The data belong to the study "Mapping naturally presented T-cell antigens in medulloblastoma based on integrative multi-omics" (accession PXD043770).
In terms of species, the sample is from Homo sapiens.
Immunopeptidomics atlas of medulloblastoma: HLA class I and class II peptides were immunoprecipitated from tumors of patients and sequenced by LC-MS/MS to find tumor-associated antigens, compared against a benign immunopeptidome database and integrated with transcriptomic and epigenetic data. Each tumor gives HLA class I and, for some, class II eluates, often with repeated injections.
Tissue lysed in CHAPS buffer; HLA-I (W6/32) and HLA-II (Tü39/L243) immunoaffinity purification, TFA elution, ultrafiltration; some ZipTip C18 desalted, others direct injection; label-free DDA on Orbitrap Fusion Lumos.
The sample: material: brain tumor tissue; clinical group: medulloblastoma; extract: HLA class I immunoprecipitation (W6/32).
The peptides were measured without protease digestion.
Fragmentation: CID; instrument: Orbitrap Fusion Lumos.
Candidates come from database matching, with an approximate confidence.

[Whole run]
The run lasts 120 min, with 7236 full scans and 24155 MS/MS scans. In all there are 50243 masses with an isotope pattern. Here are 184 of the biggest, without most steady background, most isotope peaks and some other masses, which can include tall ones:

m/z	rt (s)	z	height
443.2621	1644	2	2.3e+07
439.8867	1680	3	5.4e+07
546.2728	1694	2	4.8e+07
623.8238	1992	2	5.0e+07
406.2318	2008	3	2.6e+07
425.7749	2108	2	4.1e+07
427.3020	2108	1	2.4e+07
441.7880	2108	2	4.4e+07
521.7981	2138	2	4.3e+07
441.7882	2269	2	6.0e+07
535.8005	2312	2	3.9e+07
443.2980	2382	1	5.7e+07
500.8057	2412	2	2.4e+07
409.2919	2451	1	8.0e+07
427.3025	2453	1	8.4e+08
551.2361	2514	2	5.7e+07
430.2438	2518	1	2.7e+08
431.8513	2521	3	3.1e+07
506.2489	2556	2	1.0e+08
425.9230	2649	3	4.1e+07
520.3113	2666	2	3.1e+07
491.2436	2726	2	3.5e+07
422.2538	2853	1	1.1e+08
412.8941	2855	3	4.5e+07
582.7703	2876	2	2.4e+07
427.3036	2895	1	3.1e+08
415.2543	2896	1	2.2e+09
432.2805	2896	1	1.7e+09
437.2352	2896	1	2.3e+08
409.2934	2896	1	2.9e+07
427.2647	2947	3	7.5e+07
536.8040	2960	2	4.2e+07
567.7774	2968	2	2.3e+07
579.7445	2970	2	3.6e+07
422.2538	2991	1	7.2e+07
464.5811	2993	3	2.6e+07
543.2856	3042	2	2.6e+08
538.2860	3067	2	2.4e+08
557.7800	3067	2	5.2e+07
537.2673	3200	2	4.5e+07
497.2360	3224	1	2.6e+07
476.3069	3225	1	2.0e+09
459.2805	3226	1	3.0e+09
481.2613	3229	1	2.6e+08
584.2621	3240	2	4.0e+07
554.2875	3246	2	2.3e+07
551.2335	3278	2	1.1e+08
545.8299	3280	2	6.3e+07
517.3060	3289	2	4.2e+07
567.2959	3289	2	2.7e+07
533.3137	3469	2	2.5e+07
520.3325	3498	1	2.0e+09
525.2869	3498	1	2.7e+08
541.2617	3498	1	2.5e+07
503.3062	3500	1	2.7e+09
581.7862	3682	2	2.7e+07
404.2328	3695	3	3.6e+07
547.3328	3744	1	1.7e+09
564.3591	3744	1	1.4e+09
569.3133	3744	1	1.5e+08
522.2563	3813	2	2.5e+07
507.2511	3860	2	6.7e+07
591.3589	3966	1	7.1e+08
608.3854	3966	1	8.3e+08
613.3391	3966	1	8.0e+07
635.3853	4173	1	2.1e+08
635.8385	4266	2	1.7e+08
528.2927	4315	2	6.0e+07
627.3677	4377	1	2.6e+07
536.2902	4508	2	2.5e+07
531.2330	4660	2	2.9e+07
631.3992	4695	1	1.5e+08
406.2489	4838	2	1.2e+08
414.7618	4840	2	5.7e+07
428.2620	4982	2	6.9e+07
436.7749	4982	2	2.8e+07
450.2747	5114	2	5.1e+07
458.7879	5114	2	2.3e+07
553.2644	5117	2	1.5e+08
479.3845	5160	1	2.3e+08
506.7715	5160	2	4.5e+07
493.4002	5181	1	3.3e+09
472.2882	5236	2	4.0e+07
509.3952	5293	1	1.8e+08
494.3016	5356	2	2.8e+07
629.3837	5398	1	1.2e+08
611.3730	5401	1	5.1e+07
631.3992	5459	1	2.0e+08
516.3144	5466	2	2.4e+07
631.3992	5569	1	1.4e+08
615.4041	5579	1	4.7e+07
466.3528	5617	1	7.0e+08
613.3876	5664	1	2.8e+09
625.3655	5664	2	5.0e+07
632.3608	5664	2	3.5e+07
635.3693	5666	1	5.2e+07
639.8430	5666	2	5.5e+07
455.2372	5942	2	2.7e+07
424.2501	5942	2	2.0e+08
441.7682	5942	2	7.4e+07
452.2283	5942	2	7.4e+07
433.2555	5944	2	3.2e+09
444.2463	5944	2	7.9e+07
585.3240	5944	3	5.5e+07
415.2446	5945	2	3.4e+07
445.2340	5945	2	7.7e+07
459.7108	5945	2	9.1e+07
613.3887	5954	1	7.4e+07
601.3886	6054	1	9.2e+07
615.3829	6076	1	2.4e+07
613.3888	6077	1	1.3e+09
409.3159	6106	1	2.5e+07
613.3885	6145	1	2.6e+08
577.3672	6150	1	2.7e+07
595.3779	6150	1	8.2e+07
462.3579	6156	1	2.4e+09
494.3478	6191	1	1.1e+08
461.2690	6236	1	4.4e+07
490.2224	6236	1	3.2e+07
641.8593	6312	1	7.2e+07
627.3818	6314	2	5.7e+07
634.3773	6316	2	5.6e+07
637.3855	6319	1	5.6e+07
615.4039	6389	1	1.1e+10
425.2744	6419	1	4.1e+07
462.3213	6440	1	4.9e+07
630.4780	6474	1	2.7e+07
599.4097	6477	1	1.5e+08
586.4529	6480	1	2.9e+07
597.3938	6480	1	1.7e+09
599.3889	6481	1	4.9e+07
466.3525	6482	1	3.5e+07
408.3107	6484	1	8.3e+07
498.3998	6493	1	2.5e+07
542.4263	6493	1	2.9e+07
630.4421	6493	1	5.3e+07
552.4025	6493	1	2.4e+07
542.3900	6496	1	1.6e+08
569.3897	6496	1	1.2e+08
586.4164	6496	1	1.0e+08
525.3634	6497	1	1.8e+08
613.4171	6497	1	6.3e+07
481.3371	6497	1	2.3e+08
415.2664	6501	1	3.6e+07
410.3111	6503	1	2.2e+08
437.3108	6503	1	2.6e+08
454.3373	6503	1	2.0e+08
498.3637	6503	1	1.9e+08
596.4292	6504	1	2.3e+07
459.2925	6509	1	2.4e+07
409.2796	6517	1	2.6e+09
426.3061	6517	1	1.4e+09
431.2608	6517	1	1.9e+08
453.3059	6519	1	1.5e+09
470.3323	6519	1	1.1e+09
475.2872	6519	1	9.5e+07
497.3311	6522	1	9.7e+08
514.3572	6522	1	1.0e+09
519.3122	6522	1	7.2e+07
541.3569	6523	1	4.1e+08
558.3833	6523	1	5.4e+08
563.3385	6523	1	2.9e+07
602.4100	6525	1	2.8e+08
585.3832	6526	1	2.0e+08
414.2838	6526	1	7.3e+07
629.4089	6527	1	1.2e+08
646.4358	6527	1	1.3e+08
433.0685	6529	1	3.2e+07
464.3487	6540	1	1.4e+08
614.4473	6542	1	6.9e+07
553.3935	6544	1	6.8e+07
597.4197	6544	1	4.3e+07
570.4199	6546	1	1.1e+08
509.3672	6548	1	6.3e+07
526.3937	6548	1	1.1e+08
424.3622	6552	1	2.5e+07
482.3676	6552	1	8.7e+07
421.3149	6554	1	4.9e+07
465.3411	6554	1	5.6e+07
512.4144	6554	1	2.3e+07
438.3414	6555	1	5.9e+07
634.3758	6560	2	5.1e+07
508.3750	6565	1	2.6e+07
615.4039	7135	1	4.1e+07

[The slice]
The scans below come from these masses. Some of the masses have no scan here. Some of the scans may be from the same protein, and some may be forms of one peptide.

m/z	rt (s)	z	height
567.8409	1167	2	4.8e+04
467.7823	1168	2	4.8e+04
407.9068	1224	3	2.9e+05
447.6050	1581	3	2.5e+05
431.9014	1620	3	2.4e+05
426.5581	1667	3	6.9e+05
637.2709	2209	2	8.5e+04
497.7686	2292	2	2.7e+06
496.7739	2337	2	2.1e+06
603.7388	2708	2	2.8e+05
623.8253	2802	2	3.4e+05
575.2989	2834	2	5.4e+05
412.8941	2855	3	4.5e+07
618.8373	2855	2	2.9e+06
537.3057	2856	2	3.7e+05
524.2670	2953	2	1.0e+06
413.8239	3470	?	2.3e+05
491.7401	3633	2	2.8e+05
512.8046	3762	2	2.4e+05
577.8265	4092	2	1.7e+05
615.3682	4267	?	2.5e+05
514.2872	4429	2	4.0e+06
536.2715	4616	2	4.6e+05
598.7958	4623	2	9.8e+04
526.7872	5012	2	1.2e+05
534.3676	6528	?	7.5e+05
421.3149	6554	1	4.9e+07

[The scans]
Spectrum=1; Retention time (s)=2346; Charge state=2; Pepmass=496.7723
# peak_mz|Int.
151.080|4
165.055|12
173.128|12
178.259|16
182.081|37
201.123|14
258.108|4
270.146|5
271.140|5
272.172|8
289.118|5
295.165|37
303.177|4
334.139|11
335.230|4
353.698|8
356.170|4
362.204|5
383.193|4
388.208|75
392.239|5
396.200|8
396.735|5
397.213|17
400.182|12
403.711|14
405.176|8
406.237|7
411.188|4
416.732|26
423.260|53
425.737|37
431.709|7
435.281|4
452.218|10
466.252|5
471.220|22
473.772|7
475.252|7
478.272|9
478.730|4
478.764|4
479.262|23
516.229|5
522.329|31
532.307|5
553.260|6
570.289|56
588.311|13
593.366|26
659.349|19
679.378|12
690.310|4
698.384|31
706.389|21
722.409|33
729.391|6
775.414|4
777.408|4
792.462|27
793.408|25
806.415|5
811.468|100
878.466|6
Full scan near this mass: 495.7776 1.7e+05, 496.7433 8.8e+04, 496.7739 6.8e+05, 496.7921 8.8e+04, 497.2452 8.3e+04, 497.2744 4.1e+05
Best candidate: AAQEAVKLY
Certainty: almost certain
Protein: Heterogeneous nuclear ribonucleoprotein Q (SYNCRIP, O60506)
Ion assignments:
| m/z | ion |
|---|---|
| 811.468 | b8 |
| 570.289 | b6 |
| 423.260 | y3 |
| 182.081 | y1 |
| 425.737 | y7(2+) |
| 295.165 | y2 |
| 722.409 | y6 |
| 698.384 | b7 |
| 522.329 | y4 |
| 416.732 | y7-H2O(2+) |
| 593.366 | y5 |
| 471.220 | b5 |
| 400.182 | b4 |
| 406.237 | b8(2+) |
| 553.260 | b6-NH3 |
| 271.140 | b3 |
| 258.108 | internal-QE |
Looks chimeric with: DAFADAVQR (2+), giving y2 303.177, b3 334.139, b4 405.176, y5 588.311, y6 659.349, b7 690.310, y7 806.415

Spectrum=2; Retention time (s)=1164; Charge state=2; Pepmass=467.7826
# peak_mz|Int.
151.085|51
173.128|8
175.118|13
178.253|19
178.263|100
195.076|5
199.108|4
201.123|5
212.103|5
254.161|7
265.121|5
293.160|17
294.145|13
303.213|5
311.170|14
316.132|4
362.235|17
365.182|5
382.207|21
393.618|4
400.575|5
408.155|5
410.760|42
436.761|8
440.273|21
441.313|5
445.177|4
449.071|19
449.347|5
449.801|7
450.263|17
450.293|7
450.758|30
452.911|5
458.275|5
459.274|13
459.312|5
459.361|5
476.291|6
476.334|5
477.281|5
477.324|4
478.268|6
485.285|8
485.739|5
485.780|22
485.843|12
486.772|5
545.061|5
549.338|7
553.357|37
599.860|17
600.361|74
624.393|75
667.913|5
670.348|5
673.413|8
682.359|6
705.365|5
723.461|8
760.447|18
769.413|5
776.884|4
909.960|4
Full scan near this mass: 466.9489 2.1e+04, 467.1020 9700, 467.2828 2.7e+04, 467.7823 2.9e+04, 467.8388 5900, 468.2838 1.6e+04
Best candidate: NPVAIHKR
Certainty: almost certain
Protein: Zinc finger protein GLI2 (GLI2, P10070)
Ion assignments:
| m/z | ion |
|---|---|
| 624.393 | y5 |
| 410.760 | y7(2+) |
| 553.357 | y4 |
| 382.207 | b4 |
| 440.273 | y3 |
| 760.447 | b7 |
| 362.235 | y6(2+) |
| 293.160 | b3-H2O |
| 311.170 | b3 |
| 459.274 | p-NH3(2+) |
| 175.118 | y1 |
| 294.145 | b3-NH3 |
| 723.461 | y6 |
| 478.268 | b5-NH3 |
| 365.182 | b4-NH3 |
| 303.213 | y2 |
| 195.076 | b2-NH3 |
| 477.281 | b5-H2O |
| 212.103 | b2 |

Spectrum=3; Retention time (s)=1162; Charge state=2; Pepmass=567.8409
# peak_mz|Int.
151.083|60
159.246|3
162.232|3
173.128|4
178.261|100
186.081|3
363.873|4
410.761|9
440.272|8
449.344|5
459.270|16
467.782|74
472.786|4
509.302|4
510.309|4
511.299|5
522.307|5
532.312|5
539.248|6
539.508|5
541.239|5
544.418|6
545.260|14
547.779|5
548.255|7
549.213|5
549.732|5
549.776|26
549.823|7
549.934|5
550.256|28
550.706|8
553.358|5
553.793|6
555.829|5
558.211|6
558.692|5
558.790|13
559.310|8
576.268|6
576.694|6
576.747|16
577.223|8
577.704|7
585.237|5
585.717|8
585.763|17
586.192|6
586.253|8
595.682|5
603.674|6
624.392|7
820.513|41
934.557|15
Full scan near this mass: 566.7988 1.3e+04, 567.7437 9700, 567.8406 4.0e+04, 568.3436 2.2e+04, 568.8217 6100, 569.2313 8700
Relative to scan 2, this peptide measures about 200.12 Da heavier. Recurring here: scan 2's y3, y4, y5 and y7(2+).
Best candidate: TVNPVAIHKR
Certainty: almost certain
Protein: Zinc finger protein GLI2 (GLI2, P10070)
Ion assignments:
| m/z | ion |
|---|---|
| 467.782 | y8(2+) |
| 820.513 | y7 |
| 459.270 | y8-NH3(2+) |
| 934.557 | y8 |
| 410.761 | y7(2+) |
| 440.272 | y3 |
| 624.392 | y5 |
| 553.358 | y4 |
| 173.128 | a2 |

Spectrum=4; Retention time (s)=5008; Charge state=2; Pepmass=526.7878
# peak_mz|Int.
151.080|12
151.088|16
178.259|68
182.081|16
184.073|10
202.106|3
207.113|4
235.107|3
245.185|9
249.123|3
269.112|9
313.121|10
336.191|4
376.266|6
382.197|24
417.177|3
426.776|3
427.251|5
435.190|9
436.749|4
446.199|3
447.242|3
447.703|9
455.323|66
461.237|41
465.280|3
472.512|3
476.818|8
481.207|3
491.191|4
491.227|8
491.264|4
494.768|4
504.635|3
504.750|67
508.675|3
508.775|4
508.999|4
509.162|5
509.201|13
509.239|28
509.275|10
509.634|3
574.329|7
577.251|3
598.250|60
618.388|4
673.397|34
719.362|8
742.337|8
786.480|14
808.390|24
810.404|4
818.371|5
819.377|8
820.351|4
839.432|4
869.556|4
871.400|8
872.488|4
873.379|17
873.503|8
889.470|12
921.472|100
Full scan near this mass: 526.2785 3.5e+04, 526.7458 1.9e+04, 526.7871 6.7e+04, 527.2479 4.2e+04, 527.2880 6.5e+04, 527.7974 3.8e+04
Best candidate: FASEYPLIL
Certainty: highly likely
Protein: Inactive phospholipase C-like protein 2 (PLCL2, Q9UPR0)
Ion assignments:
| m/z | ion |
|---|---|
| 921.472 | b8 |
| 455.323 | y4 |
| 598.250 | b5 |
| 808.390 | b7 |
| 435.190 | b4 |
| 245.185 | y2 |
| 618.388 | y5 |
| 417.177 | b4-H2O |

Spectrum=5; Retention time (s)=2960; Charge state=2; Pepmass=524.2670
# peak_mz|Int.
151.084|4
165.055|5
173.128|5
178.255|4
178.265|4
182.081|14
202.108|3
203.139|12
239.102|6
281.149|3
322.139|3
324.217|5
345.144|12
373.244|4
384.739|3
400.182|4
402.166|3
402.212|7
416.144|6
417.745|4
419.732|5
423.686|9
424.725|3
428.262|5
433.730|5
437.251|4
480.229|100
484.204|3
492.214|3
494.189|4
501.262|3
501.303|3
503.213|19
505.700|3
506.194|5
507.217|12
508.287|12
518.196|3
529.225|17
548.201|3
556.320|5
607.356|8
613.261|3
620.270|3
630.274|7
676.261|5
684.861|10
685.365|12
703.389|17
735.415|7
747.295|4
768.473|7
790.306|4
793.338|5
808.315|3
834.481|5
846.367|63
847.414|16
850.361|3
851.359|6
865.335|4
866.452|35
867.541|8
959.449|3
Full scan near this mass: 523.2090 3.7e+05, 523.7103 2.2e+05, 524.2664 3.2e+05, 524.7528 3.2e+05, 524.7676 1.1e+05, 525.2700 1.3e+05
Best candidate: SLARAGFYY
Certainty: almost certain
Protein: Baculoviral IAP repeat-containing protein 2 (BIRC2, Q13490) (or a close relative)
Ion assignments:
| m/z | ion |
|---|---|
| 866.452 | b8 |
| 703.389 | b7 |
| 847.414 | y7 |
| 182.081 | y1 |
| 345.144 | y2 |
| 173.128 | a2 |
| 428.262 | b4 |
| 556.320 | b6 |
| 433.730 | b8(2+) |
| 424.725 | b8-H2O(2+) |
| 620.270 | y5 |
| 492.214 | y3 |
Looks chimeric with: MESAEQAVLA (2+), giving y2 203.139, y4 373.244, y5 501.303, b5 548.201, b6 676.261, b7 747.295, b8 846.367, b9 959.449

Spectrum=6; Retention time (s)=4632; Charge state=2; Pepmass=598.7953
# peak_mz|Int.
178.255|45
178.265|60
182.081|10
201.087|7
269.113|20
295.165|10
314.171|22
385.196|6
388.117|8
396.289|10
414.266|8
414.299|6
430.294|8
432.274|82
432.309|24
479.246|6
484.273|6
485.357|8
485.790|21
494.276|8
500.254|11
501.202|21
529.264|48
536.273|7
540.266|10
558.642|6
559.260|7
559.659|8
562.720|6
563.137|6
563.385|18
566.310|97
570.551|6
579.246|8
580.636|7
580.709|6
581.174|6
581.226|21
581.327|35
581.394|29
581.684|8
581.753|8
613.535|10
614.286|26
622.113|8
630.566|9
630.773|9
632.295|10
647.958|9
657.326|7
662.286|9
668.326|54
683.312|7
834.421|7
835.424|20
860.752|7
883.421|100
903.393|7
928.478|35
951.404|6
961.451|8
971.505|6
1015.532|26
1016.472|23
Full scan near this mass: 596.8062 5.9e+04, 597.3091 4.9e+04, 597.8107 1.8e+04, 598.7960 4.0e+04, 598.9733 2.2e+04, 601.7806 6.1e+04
Best candidate: AEIPEQFLSY
Certainty: almost certain
Protein: Copine-8 (CPNE8, Q86YQ8)
Ion assignments:
| m/z | ion |
|---|---|
| 883.421 | y7 |
| 668.326 | b6 |
| 529.264 | y4 |
| 928.478 | b8 |
| 314.171 | b3 |
| 269.113 | y2 |
| 540.266 | b5 |
| 182.081 | y1 |
| 201.087 | b2 |
| 657.326 | y5 |
Looks chimeric with: SFTSIM(ox)GYLY (2+), giving y2 295.165, b5 536.273, y5 662.286, b8 903.393, b9 1016.472

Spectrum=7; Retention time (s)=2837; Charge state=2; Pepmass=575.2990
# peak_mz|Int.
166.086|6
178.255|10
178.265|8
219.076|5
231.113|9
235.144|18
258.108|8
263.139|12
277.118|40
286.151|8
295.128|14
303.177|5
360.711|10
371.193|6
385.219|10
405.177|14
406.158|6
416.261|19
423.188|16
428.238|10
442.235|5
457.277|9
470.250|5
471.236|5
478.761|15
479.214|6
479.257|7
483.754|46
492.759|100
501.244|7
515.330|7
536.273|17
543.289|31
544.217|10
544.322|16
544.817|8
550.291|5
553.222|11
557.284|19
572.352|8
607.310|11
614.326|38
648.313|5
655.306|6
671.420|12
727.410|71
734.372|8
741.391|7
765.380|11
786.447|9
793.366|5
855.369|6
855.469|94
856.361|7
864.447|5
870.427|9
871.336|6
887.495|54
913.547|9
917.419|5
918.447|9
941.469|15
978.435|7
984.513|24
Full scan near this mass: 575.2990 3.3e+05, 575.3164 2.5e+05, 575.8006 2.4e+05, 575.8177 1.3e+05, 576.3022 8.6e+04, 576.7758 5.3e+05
Best candidate: REVGTALQEF
Certainty: almost certain
Protein: Dedicator of cytokinesis protein 9 (DOCK9, Q9BZ29)
Ion assignments:
| m/z | ion |
|---|---|
| 492.759 | b9(2+) |
| 855.469 | b8 |
| 727.410 | b7 |
| 483.754 | b9-H2O(2+) |
| 277.118 | y2-H2O |
| 614.326 | b6 |
| 543.289 | b5 |
| 984.513 | b9 |
| 536.273 | y4 |
| 423.188 | y3 |
| 295.128 | y2 |
| 405.177 | y3-H2O |
| 607.310 | y5 |
| 765.380 | y7 |
| 385.219 | b3 |
| 428.238 | b8(2+) |
| 258.108 | internal-QE |
| 286.151 | b2 |
| 371.193 | internal-LQE |
| 166.086 | y1 |
| 406.158 | y3-NH3 |
| 864.447 | y8 |
Looks chimeric with: YVTDVGVLQR (2+), giving b2 263.139, y2 303.177, y3 416.261, b4 479.214, y4 515.330, y5 572.352, y6 671.420, b7 734.372, y7 786.447, y8 887.495

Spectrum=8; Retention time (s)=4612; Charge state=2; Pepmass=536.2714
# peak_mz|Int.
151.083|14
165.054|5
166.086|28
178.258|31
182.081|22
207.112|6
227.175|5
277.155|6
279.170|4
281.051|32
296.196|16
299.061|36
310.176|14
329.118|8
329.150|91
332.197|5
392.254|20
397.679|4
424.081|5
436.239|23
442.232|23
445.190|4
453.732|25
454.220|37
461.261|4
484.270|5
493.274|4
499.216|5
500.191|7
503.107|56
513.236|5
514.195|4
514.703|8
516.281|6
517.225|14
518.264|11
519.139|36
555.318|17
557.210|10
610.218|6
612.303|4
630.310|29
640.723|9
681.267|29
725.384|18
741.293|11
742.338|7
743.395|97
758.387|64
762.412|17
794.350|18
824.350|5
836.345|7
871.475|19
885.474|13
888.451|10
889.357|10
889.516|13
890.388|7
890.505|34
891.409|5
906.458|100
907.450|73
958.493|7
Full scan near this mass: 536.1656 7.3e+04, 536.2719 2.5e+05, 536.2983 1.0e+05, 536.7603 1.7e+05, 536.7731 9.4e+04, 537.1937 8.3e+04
Best candidate: TEASQLLYF
Certainty: almost certain
Protein: Dedicator of cytokinesis protein 9 (DOCK9, Q9BZ29)
Ion assignments:
| m/z | ion |
|---|---|
| 906.458 | b8 |
| 743.395 | b7 |
| 329.150 | y2 |
| 630.310 | b6 |
| 166.086 | y1 |
| 442.232 | y3 |
| 725.384 | b7-H2O |
| 555.318 | y4 |
| 517.225 | b5 |
| 888.451 | b8-H2O |
| 499.216 | b5-H2O |
| 612.303 | b6-H2O |

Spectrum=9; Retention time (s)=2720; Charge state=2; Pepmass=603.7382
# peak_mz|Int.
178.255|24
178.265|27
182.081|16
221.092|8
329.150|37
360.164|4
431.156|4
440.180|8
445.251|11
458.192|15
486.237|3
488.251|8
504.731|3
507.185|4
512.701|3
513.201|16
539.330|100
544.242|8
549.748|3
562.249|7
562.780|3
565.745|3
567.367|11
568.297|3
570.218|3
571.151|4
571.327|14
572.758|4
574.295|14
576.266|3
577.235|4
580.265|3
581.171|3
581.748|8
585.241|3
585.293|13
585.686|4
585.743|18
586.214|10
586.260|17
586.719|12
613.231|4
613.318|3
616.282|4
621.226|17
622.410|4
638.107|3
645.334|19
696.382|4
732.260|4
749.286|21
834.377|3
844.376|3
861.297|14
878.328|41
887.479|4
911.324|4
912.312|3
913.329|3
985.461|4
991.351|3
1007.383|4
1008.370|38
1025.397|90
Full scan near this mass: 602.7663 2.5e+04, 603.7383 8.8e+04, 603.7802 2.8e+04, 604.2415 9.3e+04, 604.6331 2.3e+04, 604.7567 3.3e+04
Best candidate: YNNDNQEFY
Certainty: almost certain
Protein: Heterogeneous nuclear ribonucleoprotein R (HNRNPR, O43390)
Ion assignments:
| m/z | ion |
|---|---|
| 1025.397 | b8 |
| 878.328 | b7 |
| 1008.370 | b8-NH3 |
| 329.150 | y2 |
| 749.286 | b6 |
| 621.226 | b5 |
| 182.081 | y1 |
| 458.192 | y3 |
| 861.297 | b7-NH3 |
| 440.180 | y3-H2O |
| 732.260 | b6-NH3 |
| 1007.383 | b8-H2O |
| 507.185 | b4 |
Looks chimeric with: EGDFLAEGGGVR (2+), giving y5 445.251, b5 562.249, y6 574.295, y7 645.334

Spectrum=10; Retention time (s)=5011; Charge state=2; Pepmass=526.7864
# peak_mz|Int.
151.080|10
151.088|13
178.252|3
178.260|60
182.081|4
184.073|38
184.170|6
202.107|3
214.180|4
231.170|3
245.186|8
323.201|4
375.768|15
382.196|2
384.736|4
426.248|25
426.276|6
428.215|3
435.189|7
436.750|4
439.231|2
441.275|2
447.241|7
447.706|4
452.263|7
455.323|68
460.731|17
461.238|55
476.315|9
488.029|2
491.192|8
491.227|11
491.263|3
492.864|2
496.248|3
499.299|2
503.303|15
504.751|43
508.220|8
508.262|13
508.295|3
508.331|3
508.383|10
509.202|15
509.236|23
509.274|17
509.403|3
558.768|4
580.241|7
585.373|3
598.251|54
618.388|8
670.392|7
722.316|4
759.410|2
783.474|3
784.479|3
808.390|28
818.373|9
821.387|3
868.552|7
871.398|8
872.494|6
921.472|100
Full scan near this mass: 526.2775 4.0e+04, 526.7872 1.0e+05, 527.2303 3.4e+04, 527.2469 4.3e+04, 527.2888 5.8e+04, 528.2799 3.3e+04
Same precursor as scan 4 and at about the same time. Recurring here: scan 4's b4, b5, b7, b8, y2, y4 and y5.
Best candidate: FASEYPLIL
Certainty: highly likely
Protein: Inactive phospholipase C-like protein 2 (PLCL2, Q9UPR0)
Ion assignments:
| m/z | ion |
|---|---|
| 921.472 | b8 |
| 455.323 | y4 |
| 598.251 | b5 |
| 808.390 | b7 |
| 618.388 | y5 |
| 245.186 | y2 |
| 435.189 | b4 |
| 580.241 | b5-H2O |

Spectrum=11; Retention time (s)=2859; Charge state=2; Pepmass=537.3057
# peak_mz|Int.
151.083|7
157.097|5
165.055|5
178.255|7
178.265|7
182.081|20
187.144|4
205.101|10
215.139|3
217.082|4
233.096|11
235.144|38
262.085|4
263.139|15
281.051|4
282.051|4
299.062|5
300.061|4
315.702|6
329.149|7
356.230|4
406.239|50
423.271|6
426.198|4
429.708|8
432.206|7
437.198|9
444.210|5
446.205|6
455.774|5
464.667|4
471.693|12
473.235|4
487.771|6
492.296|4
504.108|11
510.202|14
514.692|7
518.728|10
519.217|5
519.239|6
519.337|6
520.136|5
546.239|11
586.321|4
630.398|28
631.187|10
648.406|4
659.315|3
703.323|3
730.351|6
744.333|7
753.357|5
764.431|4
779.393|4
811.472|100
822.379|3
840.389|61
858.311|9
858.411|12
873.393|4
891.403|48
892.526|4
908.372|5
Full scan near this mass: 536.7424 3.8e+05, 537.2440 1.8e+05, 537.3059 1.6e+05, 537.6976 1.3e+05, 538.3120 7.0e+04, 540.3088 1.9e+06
Best candidate: VYPKYLKY
Certainty: highly likely
Protein: Dedicator of cytokinesis protein 9 (DOCK9, Q9BZ29)
Ion assignments:
| m/z | ion |
|---|---|
| 811.472 | y6 |
| 406.239 | y6(2+) |
| 235.144 | a2 |
| 630.398 | internal-PKYLK |
| 182.081 | y1 |
| 263.139 | b2 |
| 487.771 | y7(2+) |
| 586.321 | y4 |
| 764.431 | b6 |
| 892.526 | b7 |
Looks chimeric with: TMSSSHLFY (2+), giving b2 233.096, y2 329.149, b7 744.333, y6 753.357, y7 840.389, b8 891.403

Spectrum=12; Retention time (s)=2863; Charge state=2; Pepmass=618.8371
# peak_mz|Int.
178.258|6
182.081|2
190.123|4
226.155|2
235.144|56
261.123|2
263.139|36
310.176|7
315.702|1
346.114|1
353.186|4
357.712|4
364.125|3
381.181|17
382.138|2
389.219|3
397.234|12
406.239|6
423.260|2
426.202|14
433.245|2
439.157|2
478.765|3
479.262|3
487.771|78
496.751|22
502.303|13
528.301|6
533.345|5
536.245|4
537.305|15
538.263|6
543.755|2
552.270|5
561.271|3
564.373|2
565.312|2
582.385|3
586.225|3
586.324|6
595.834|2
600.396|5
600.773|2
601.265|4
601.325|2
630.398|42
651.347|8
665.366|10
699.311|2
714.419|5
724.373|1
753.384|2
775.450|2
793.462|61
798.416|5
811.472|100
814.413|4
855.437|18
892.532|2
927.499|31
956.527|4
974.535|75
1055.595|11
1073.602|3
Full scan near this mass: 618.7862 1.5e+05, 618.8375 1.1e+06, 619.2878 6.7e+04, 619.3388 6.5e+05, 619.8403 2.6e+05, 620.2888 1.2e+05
Compared with scan 11, this peptide measures about 163.06 Da heavier. Recurring here: scan 11's y1, y4, y6, y6(2+) and y7(2+). Moved by the same mass: that scan's b2 to 426.202 (b3 here), b6 to 927.499 (b7 here), b7 to 1055.595 (b8 here).
Best candidate: YVYPKYLKY
Certainty: almost certain
Protein: Dedicator of cytokinesis protein 9 (DOCK9, Q9BZ29)
Ion assignments:
| m/z | ion |
|---|---|
| 811.472 | y6 |
| 487.771 | y7(2+) |
| 974.535 | y7 |
| 235.144 | a2 |
| 630.398 | internal-PKYLK |
| 263.139 | b2 |
| 927.499 | b7 |
| 537.305 | y8(2+) |
| 426.202 | b3 |
| 502.303 | internal-PKYL |
| 1055.595 | b8 |
| 651.347 | b5 |
| 310.176 | y2 |
| 406.239 | y6(2+) |
| 586.324 | y4 |
| 528.301 | b8(2+) |
| 714.419 | y5 |
| 533.345 | internal-KYLK |
| 814.413 | b6 |
| 357.712 | y5(2+) |
| 1073.602 | y8 |
| 389.219 | internal-YPK |
| 479.262 | y7-NH3(2+) |
| 423.260 | y3 |
| 261.123 | internal-YP |
| 226.155 | internal-PK |
| 182.081 | y1 |

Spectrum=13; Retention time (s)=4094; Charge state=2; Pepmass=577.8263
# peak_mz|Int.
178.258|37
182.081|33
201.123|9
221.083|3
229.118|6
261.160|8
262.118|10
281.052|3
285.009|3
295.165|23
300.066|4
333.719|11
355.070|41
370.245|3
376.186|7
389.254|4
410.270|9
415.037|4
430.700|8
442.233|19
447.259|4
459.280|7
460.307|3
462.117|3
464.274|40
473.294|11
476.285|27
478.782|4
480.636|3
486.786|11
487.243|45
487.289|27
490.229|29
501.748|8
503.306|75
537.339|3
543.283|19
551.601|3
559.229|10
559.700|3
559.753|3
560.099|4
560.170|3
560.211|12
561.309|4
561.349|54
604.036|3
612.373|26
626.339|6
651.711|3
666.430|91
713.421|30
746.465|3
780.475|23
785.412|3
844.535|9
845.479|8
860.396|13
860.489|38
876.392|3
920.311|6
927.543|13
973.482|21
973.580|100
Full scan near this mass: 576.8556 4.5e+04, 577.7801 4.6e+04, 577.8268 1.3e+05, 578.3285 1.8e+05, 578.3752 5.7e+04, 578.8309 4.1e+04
Best candidate: KLQELTFLY
Certainty: almost certain
Protein: Kinesin heavy chain isoform 5A (KIF5A, Q12840)
Ion assignments:
| m/z | ion |
|---|---|
| 973.580 | b8 |
| 860.489 | b7 |
| 182.081 | y1 |
| 713.421 | b6 |
| 487.289 | b8(2+) |
| 612.373 | b5 |
| 295.165 | y2 |
| 442.233 | y3 |
| 543.283 | y4 |
| 478.782 | b8-NH3(2+) |
| 785.412 | y6 |
| 370.245 | b3 |

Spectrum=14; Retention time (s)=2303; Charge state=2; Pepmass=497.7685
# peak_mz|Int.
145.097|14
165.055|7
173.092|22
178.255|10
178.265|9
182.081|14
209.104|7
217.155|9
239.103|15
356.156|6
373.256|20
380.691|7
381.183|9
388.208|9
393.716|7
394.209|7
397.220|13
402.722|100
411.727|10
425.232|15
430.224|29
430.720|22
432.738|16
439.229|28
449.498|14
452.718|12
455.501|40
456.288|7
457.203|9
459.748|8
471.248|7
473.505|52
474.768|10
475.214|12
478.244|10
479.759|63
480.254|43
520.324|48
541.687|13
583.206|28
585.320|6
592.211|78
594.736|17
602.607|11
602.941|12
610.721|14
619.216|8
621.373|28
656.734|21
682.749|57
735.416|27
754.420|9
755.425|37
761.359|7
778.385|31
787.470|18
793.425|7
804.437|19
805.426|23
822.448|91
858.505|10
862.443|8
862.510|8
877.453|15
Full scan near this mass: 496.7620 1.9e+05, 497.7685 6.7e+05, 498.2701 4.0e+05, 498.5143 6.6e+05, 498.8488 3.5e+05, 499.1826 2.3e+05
Best candidate: TASNTFRVV
Certainty: almost certain
Protein: Ena/VASP-like protein (EVL, Q9UI08)
Ion assignments:
| m/z | ion |
|---|---|
| 402.722 | y7-H2O(2+) |
| 822.448 | y7 |
| 520.324 | y4 |
| 778.385 | b7 |
| 430.224 | b8-H2O(2+) |
| 439.229 | b8(2+) |
| 621.373 | y5 |
| 735.416 | y6 |
| 805.426 | y7-NH3 |
| 430.720 | b8-NH3(2+) |
| 173.092 | b2 |
| 373.256 | y3 |
| 804.437 | y7-H2O |
| 877.453 | b8 |
| 145.097 | a2 |
| 475.214 | b5 |
| 411.727 | y7(2+) |
| 457.203 | b5-H2O |
| 381.183 | b7-NH3(2+) |
| 217.155 | y2 |
| 761.359 | b7-NH3 |
| 380.691 | b7-H2O(2+) |
| 356.156 | b4-H2O |

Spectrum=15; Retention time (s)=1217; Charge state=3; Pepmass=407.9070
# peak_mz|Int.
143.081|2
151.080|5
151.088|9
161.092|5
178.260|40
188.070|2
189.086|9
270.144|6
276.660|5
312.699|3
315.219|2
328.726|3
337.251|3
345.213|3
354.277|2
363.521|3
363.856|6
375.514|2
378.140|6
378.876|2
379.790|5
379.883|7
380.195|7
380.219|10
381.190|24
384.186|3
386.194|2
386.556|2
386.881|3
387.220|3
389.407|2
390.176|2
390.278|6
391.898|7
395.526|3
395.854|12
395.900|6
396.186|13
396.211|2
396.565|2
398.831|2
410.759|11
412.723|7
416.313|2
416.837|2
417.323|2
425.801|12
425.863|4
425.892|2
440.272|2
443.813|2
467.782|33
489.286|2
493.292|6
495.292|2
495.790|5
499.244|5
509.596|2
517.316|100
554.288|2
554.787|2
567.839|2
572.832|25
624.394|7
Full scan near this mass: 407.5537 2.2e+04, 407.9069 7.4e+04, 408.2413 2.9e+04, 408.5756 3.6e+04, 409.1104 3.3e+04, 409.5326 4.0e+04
Against scan 3, the neutral mass is about 87.03 Da heavier. Recurring here: scan 3's y3, y5, y7(2+) and y8(2+).
Best candidate: STVNPVAIHKR
Certainty: almost certain
Protein: Zinc finger protein GLI2 (GLI2, P10070)
Ion assignments:
| m/z | ion |
|---|---|
| 517.316 | y9(2+) |
| 467.782 | y8(2+) |
| 410.759 | y7(2+) |
| 189.086 | b2 |
| 624.394 | y5 |
| 270.144 | b3-H2O |
| 161.092 | a2 |
| 384.186 | b4-H2O |
| 345.213 | y9(3+) |
| 312.699 | y5(2+) |
| 440.272 | y3 |
| 567.839 | y10(2+) |

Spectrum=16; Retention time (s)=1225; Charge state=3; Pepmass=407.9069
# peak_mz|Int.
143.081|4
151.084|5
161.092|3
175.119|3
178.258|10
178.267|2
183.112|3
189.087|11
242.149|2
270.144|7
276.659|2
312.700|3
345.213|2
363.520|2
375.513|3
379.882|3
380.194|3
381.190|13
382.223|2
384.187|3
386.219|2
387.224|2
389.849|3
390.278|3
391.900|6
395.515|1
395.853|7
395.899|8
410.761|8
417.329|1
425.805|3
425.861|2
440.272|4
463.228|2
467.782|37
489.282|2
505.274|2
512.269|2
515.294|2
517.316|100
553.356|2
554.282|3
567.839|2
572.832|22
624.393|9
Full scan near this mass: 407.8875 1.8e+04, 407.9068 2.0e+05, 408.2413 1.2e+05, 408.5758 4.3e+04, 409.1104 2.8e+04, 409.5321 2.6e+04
The same precursor as scan 15 and at about the same time. Shared peaks include scan 15's y3, y5, y5(2+), y7(2+), y8(2+), y9(2+), y9(3+) and y10(2+).
Best candidate: STVNPVAIHKR
Certainty: almost certain
Protein: Zinc finger protein GLI2 (GLI2, P10070)
Ion assignments:
| m/z | ion |
|---|---|
| 517.316 | y9(2+) |
| 467.782 | y8(2+) |
| 189.087 | b2 |
| 624.393 | y5 |
| 410.761 | y7(2+) |
| 270.144 | b3-H2O |
| 440.272 | y3 |
| 312.700 | y5(2+) |
| 161.092 | a2 |
| 384.187 | b4-H2O |
| 175.119 | y1 |
| 553.356 | y4 |
| 567.839 | y10(2+) |
| 515.294 | b10-H2O(2+) |
| 345.213 | y9(3+) |

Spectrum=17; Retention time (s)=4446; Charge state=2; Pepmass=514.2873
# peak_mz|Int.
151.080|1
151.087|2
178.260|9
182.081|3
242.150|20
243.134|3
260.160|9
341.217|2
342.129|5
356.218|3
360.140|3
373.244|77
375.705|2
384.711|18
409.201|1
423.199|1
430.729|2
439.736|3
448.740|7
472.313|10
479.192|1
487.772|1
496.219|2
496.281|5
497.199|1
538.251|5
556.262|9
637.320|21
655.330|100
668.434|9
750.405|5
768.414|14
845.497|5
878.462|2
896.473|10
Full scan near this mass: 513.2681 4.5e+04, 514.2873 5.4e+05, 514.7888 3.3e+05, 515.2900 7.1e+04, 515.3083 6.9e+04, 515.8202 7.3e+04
Best candidate: EETPVVLQL
Certainty: almost certain
Protein: Renin receptor (ATP6AP2, O75787)
Ion assignments:
| m/z | ion |
|---|---|
| 655.330 | b6 |
| 373.244 | y3 |
| 637.320 | b6-H2O |
| 242.150 | y2-H2O |
| 768.414 | b7 |
| 896.473 | b8 |
| 472.313 | y4 |
| 556.262 | b5 |
| 668.434 | y6 |
| 260.160 | y2 |
| 342.129 | b3-H2O |
| 538.251 | b5-H2O |
| 750.405 | b7-H2O |
| 356.218 | y3-NH3 |
| 243.134 | y2-NH3 |
| 360.140 | b3 |
| 878.462 | b8-H2O |
| 341.217 | internal-VLQ |

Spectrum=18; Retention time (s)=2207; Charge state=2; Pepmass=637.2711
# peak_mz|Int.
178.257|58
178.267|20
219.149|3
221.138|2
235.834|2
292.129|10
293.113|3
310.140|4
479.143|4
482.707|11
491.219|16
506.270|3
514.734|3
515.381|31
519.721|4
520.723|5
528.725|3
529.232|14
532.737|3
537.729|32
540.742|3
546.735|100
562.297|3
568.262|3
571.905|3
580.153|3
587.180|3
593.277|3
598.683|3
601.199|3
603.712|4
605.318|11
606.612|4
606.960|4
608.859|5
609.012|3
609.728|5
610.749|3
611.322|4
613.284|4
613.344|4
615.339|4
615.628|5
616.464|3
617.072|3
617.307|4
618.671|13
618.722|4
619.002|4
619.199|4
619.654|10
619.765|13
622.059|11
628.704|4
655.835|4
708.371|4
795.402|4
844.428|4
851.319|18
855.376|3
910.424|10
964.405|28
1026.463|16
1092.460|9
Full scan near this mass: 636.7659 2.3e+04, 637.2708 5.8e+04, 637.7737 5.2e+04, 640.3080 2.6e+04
Best candidate: SEM(ox)DSERLQY
Certainty: almost certain
Protein: Liprin-beta-1 (PPFIBP1, Q86W92)
Ion assignments:
| m/z | ion |
|---|---|
| 546.735 | b9(2+) |
| 537.729 | b9-H2O(2+) |
| 964.405 | b8 |
| 851.319 | b7 |
| 529.232 | y8(2+) |
| 482.707 | b8(2+) |
| 292.129 | y2-H2O |
| 910.424 | y7 |
| 1092.460 | b9 |
| 520.723 | y8-NH3(2+) |
| 310.140 | y2 |
| 795.402 | y6 |
| 708.371 | y5 |
| 479.143 | b4 |
| 293.113 | y2-NH3 |
| 562.297 | y4-NH3 |

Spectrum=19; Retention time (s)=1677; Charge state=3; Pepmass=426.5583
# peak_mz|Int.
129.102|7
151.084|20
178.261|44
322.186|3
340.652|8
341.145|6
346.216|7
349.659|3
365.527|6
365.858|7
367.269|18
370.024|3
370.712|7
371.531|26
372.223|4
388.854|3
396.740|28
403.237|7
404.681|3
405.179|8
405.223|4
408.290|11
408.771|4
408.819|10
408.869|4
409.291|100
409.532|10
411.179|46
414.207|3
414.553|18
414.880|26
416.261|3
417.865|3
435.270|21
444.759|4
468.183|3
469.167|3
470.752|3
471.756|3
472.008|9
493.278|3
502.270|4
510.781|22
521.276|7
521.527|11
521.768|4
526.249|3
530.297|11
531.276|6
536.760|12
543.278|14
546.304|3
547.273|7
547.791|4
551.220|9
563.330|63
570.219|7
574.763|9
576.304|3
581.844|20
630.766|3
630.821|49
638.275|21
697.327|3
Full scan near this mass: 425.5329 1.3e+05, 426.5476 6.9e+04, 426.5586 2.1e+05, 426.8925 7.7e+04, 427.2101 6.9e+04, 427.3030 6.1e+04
Best candidate: QENNTKQLRF
Certainty: almost certain
Protein: Nucleolysin TIAR (TIAL1, Q01085)
Ion assignments:
| m/z | ion |
|---|---|
| 563.330 | y4 |
| 396.740 | y6(2+) |
| 510.781 | y8(2+) |
| 435.270 | y3 |
| 346.216 | y5(2+) |
| 570.219 | b5-NH3 |
| 502.270 | y8-NH3(2+) |
| 444.759 | y7-H2O(2+) |
| 547.791 | b9-H2O(2+) |
| 697.327 | b6-H2O |
| 468.183 | b4-H2O |
| 322.186 | y2 |
| 349.659 | b6-NH3(2+) |
| 469.167 | b4-NH3 |
| 546.304 | y4-NH3 |

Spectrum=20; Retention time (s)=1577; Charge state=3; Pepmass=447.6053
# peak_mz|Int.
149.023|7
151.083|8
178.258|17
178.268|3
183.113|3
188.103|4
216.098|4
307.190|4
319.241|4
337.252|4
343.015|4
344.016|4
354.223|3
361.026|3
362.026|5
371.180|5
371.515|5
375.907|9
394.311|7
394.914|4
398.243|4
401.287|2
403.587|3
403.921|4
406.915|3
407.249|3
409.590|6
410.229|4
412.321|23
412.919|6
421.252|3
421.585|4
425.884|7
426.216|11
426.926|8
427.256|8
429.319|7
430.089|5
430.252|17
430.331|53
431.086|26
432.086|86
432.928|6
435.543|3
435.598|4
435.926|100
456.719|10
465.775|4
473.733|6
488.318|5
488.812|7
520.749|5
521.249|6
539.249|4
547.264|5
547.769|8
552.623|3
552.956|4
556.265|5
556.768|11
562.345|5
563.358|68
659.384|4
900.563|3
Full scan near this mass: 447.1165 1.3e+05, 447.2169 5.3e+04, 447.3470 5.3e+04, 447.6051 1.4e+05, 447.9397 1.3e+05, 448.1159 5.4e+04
Best candidate: NTPKKLGNSLLR
Certainty: highly likely
Protein: Nuclear mitotic apparatus protein 1 (NUMA1, Q14980)
Ion assignments:
| m/z | ion |
|---|---|
| 563.358 | y10(2+) |
| 375.907 | y10(3+) |
| 409.590 | y11(3+) |
| 488.318 | y4 |
| 216.098 | b2 |
| 659.384 | y6 |
| 188.103 | a2 |
| 900.563 | y8 |
| 401.287 | y3 |

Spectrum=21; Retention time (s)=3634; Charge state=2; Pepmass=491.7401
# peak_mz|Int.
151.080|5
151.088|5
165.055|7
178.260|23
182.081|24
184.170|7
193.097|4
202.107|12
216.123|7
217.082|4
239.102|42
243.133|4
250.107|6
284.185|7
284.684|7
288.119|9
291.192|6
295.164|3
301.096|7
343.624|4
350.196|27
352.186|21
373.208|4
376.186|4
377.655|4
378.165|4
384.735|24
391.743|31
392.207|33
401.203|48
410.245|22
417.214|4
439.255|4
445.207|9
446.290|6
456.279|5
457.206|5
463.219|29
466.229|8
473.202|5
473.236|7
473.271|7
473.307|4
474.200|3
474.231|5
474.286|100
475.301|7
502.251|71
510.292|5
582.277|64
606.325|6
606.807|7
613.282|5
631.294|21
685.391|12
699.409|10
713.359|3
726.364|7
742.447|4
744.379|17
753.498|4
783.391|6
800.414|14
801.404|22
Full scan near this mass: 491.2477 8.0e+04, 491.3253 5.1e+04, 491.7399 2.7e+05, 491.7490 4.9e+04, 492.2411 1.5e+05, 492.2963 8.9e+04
Best candidate: SEALTELGY
Certainty: almost certain
Protein: Serine hydroxymethyltransferase, cytosolic (SHMT1, P34896)
Ion assignments:
| m/z | ion |
|---|---|
| 502.251 | b5 |
| 582.277 | y5 |
| 401.203 | b4 |
| 239.102 | y2 |
| 463.219 | y4-H2O |
| 182.081 | y1 |
| 801.404 | b8 |
| 631.294 | b6 |
| 352.186 | y3 |
| 744.379 | b7 |
| 288.119 | b3 |
| 726.364 | b7-H2O |
| 783.391 | b8-H2O |
| 613.282 | b6-H2O |
| 373.208 | a4 |
| 243.133 | internal-EL |
| 217.082 | b2 |

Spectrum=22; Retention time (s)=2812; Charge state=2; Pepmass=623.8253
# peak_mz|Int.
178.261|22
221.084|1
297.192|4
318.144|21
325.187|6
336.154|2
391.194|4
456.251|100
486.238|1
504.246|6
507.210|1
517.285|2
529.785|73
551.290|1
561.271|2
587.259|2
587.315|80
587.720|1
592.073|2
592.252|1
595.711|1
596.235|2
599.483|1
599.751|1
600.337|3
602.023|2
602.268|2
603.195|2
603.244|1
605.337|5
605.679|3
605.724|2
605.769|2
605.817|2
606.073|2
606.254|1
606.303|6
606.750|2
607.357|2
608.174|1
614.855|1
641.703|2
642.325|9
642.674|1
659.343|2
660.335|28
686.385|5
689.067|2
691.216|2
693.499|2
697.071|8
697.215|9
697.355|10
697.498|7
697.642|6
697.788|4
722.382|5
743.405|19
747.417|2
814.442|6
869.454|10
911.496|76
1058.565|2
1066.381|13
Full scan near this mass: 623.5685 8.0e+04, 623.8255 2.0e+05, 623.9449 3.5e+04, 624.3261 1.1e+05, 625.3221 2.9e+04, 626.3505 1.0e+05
Best candidate: STFPAGVPVSER
Certainty: almost certain
Protein: Baculoviral IAP repeat-containing protein 2 (BIRC2, Q13490) (or a close relative)
Ion assignments:
| m/z | ion |
|---|---|
| 456.251 | y9(2+) |
| 587.315 | y5 |
| 911.496 | y9 |
| 529.785 | y10(2+) |
| 660.335 | b7 |
| 318.144 | b3-H2O |
| 743.405 | y7 |
| 642.325 | b7-H2O |
| 325.187 | internal-PAGV |
| 504.246 | b5 |
| 814.442 | y8 |
| 686.385 | y6 |
| 391.194 | y3 |
| 561.271 | b6 |
| 336.154 | b3 |
| 1058.565 | y10 |
| 486.238 | b5-H2O |

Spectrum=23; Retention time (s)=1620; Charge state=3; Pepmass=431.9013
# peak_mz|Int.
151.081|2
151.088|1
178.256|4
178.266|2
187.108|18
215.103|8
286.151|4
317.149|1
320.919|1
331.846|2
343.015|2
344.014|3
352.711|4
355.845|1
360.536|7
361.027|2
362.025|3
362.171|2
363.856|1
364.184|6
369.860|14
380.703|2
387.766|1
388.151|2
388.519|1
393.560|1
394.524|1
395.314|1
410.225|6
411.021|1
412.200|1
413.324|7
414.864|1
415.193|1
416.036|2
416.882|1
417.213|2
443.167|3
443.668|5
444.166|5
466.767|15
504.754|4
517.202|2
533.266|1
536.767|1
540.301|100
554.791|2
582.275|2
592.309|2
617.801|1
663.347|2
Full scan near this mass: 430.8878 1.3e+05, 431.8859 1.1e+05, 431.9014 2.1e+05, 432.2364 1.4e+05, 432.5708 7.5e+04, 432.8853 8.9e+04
Best candidate: DVFLDSGRKTR
Certainty: highly likely
Protein: Nuclear mitotic apparatus protein 1 (NUMA1, Q14980)
Ion assignments:
| m/z | ion |
|---|---|
| 540.301 | y9(2+) |
| 187.108 | a2 |
| 466.767 | y8(2+) |
| 215.103 | b2 |
| 360.536 | y9(3+) |
| 410.225 | y7(2+) |
| 352.711 | y6(2+) |
| 362.171 | b3 |
| 393.560 | y10(3+) |

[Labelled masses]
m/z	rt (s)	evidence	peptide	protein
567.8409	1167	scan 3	TVNPVAIHKR	GLI2
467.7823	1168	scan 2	NPVAIHKR	GLI2
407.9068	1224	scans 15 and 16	STVNPVAIHKR	GLI2
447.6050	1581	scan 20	NTPKKLGNSLLR	NUMA1
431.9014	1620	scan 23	DVFLDSGRKTR	NUMA1
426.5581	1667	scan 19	QENNTKQLRF	TIAL1
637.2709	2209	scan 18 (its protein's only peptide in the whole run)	SEM(ox)DSERLQY	PPFIBP1 (rests on one peptide)
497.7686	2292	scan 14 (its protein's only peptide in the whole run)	TASNTFRVV	EVL (rests on one peptide)
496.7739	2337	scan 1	AAQEAVKLY	SYNCRIP
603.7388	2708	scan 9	YNNDNQEFY	HNRNPR
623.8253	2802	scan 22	STFPAGVPVSER	BIRC2 (or a close relative)
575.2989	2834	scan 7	REVGTALQEF	DOCK9
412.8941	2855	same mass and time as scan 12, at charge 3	YVYPKYLKY	DOCK9
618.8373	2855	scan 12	YVYPKYLKY	DOCK9
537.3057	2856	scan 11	VYPKYLKY	DOCK9
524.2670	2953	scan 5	SLARAGFYY	BIRC2 (or a close relative)
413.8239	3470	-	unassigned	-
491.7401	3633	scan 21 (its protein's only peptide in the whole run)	SEALTELGY	SHMT1 (rests on one peptide)
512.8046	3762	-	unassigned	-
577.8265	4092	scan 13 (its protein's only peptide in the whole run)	KLQELTFLY	KIF5A (rests on one peptide)
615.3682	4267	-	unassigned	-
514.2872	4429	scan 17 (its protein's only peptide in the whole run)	EETPVVLQL	ATP6AP2 (rests on one peptide)
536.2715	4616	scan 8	TEASQLLYF	DOCK9
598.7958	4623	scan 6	AEIPEQFLSY	CPNE8
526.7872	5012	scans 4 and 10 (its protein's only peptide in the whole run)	FASEYPLIL	PLCL2 (rests on one peptide)
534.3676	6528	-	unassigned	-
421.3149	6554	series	probably a PEG-type polymer or detergent, one of a series with steps of C2H4O	-

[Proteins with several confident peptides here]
- Scans 2, 3, 15 and 16: 3 peptides of Zinc finger protein GLI2 (GLI2, P10070). These scans cover residues 364-374 of its 1586 residues.
- Scans 5 and 22: 2 peptides of Baculoviral IAP repeat-containing protein 2 (BIRC2, Q13490). These scans cover residues 54-74 of its 618 residues. Each could also come from a close relative.
- Scans 7, 8, 11 and 12: 4 peptides of Dedicator of cytokinesis protein 9 (DOCK9, Q9BZ29). These scans cover residues 644-652, 1120-1129 and 1495-1503 of its 2069 residues.
- Scans 20 and 23: 2 peptides of Nuclear mitotic apparatus protein 1 (NUMA1, Q14980). These scans cover residues 1795-1805 and 2054-2065 of its 2115 residues.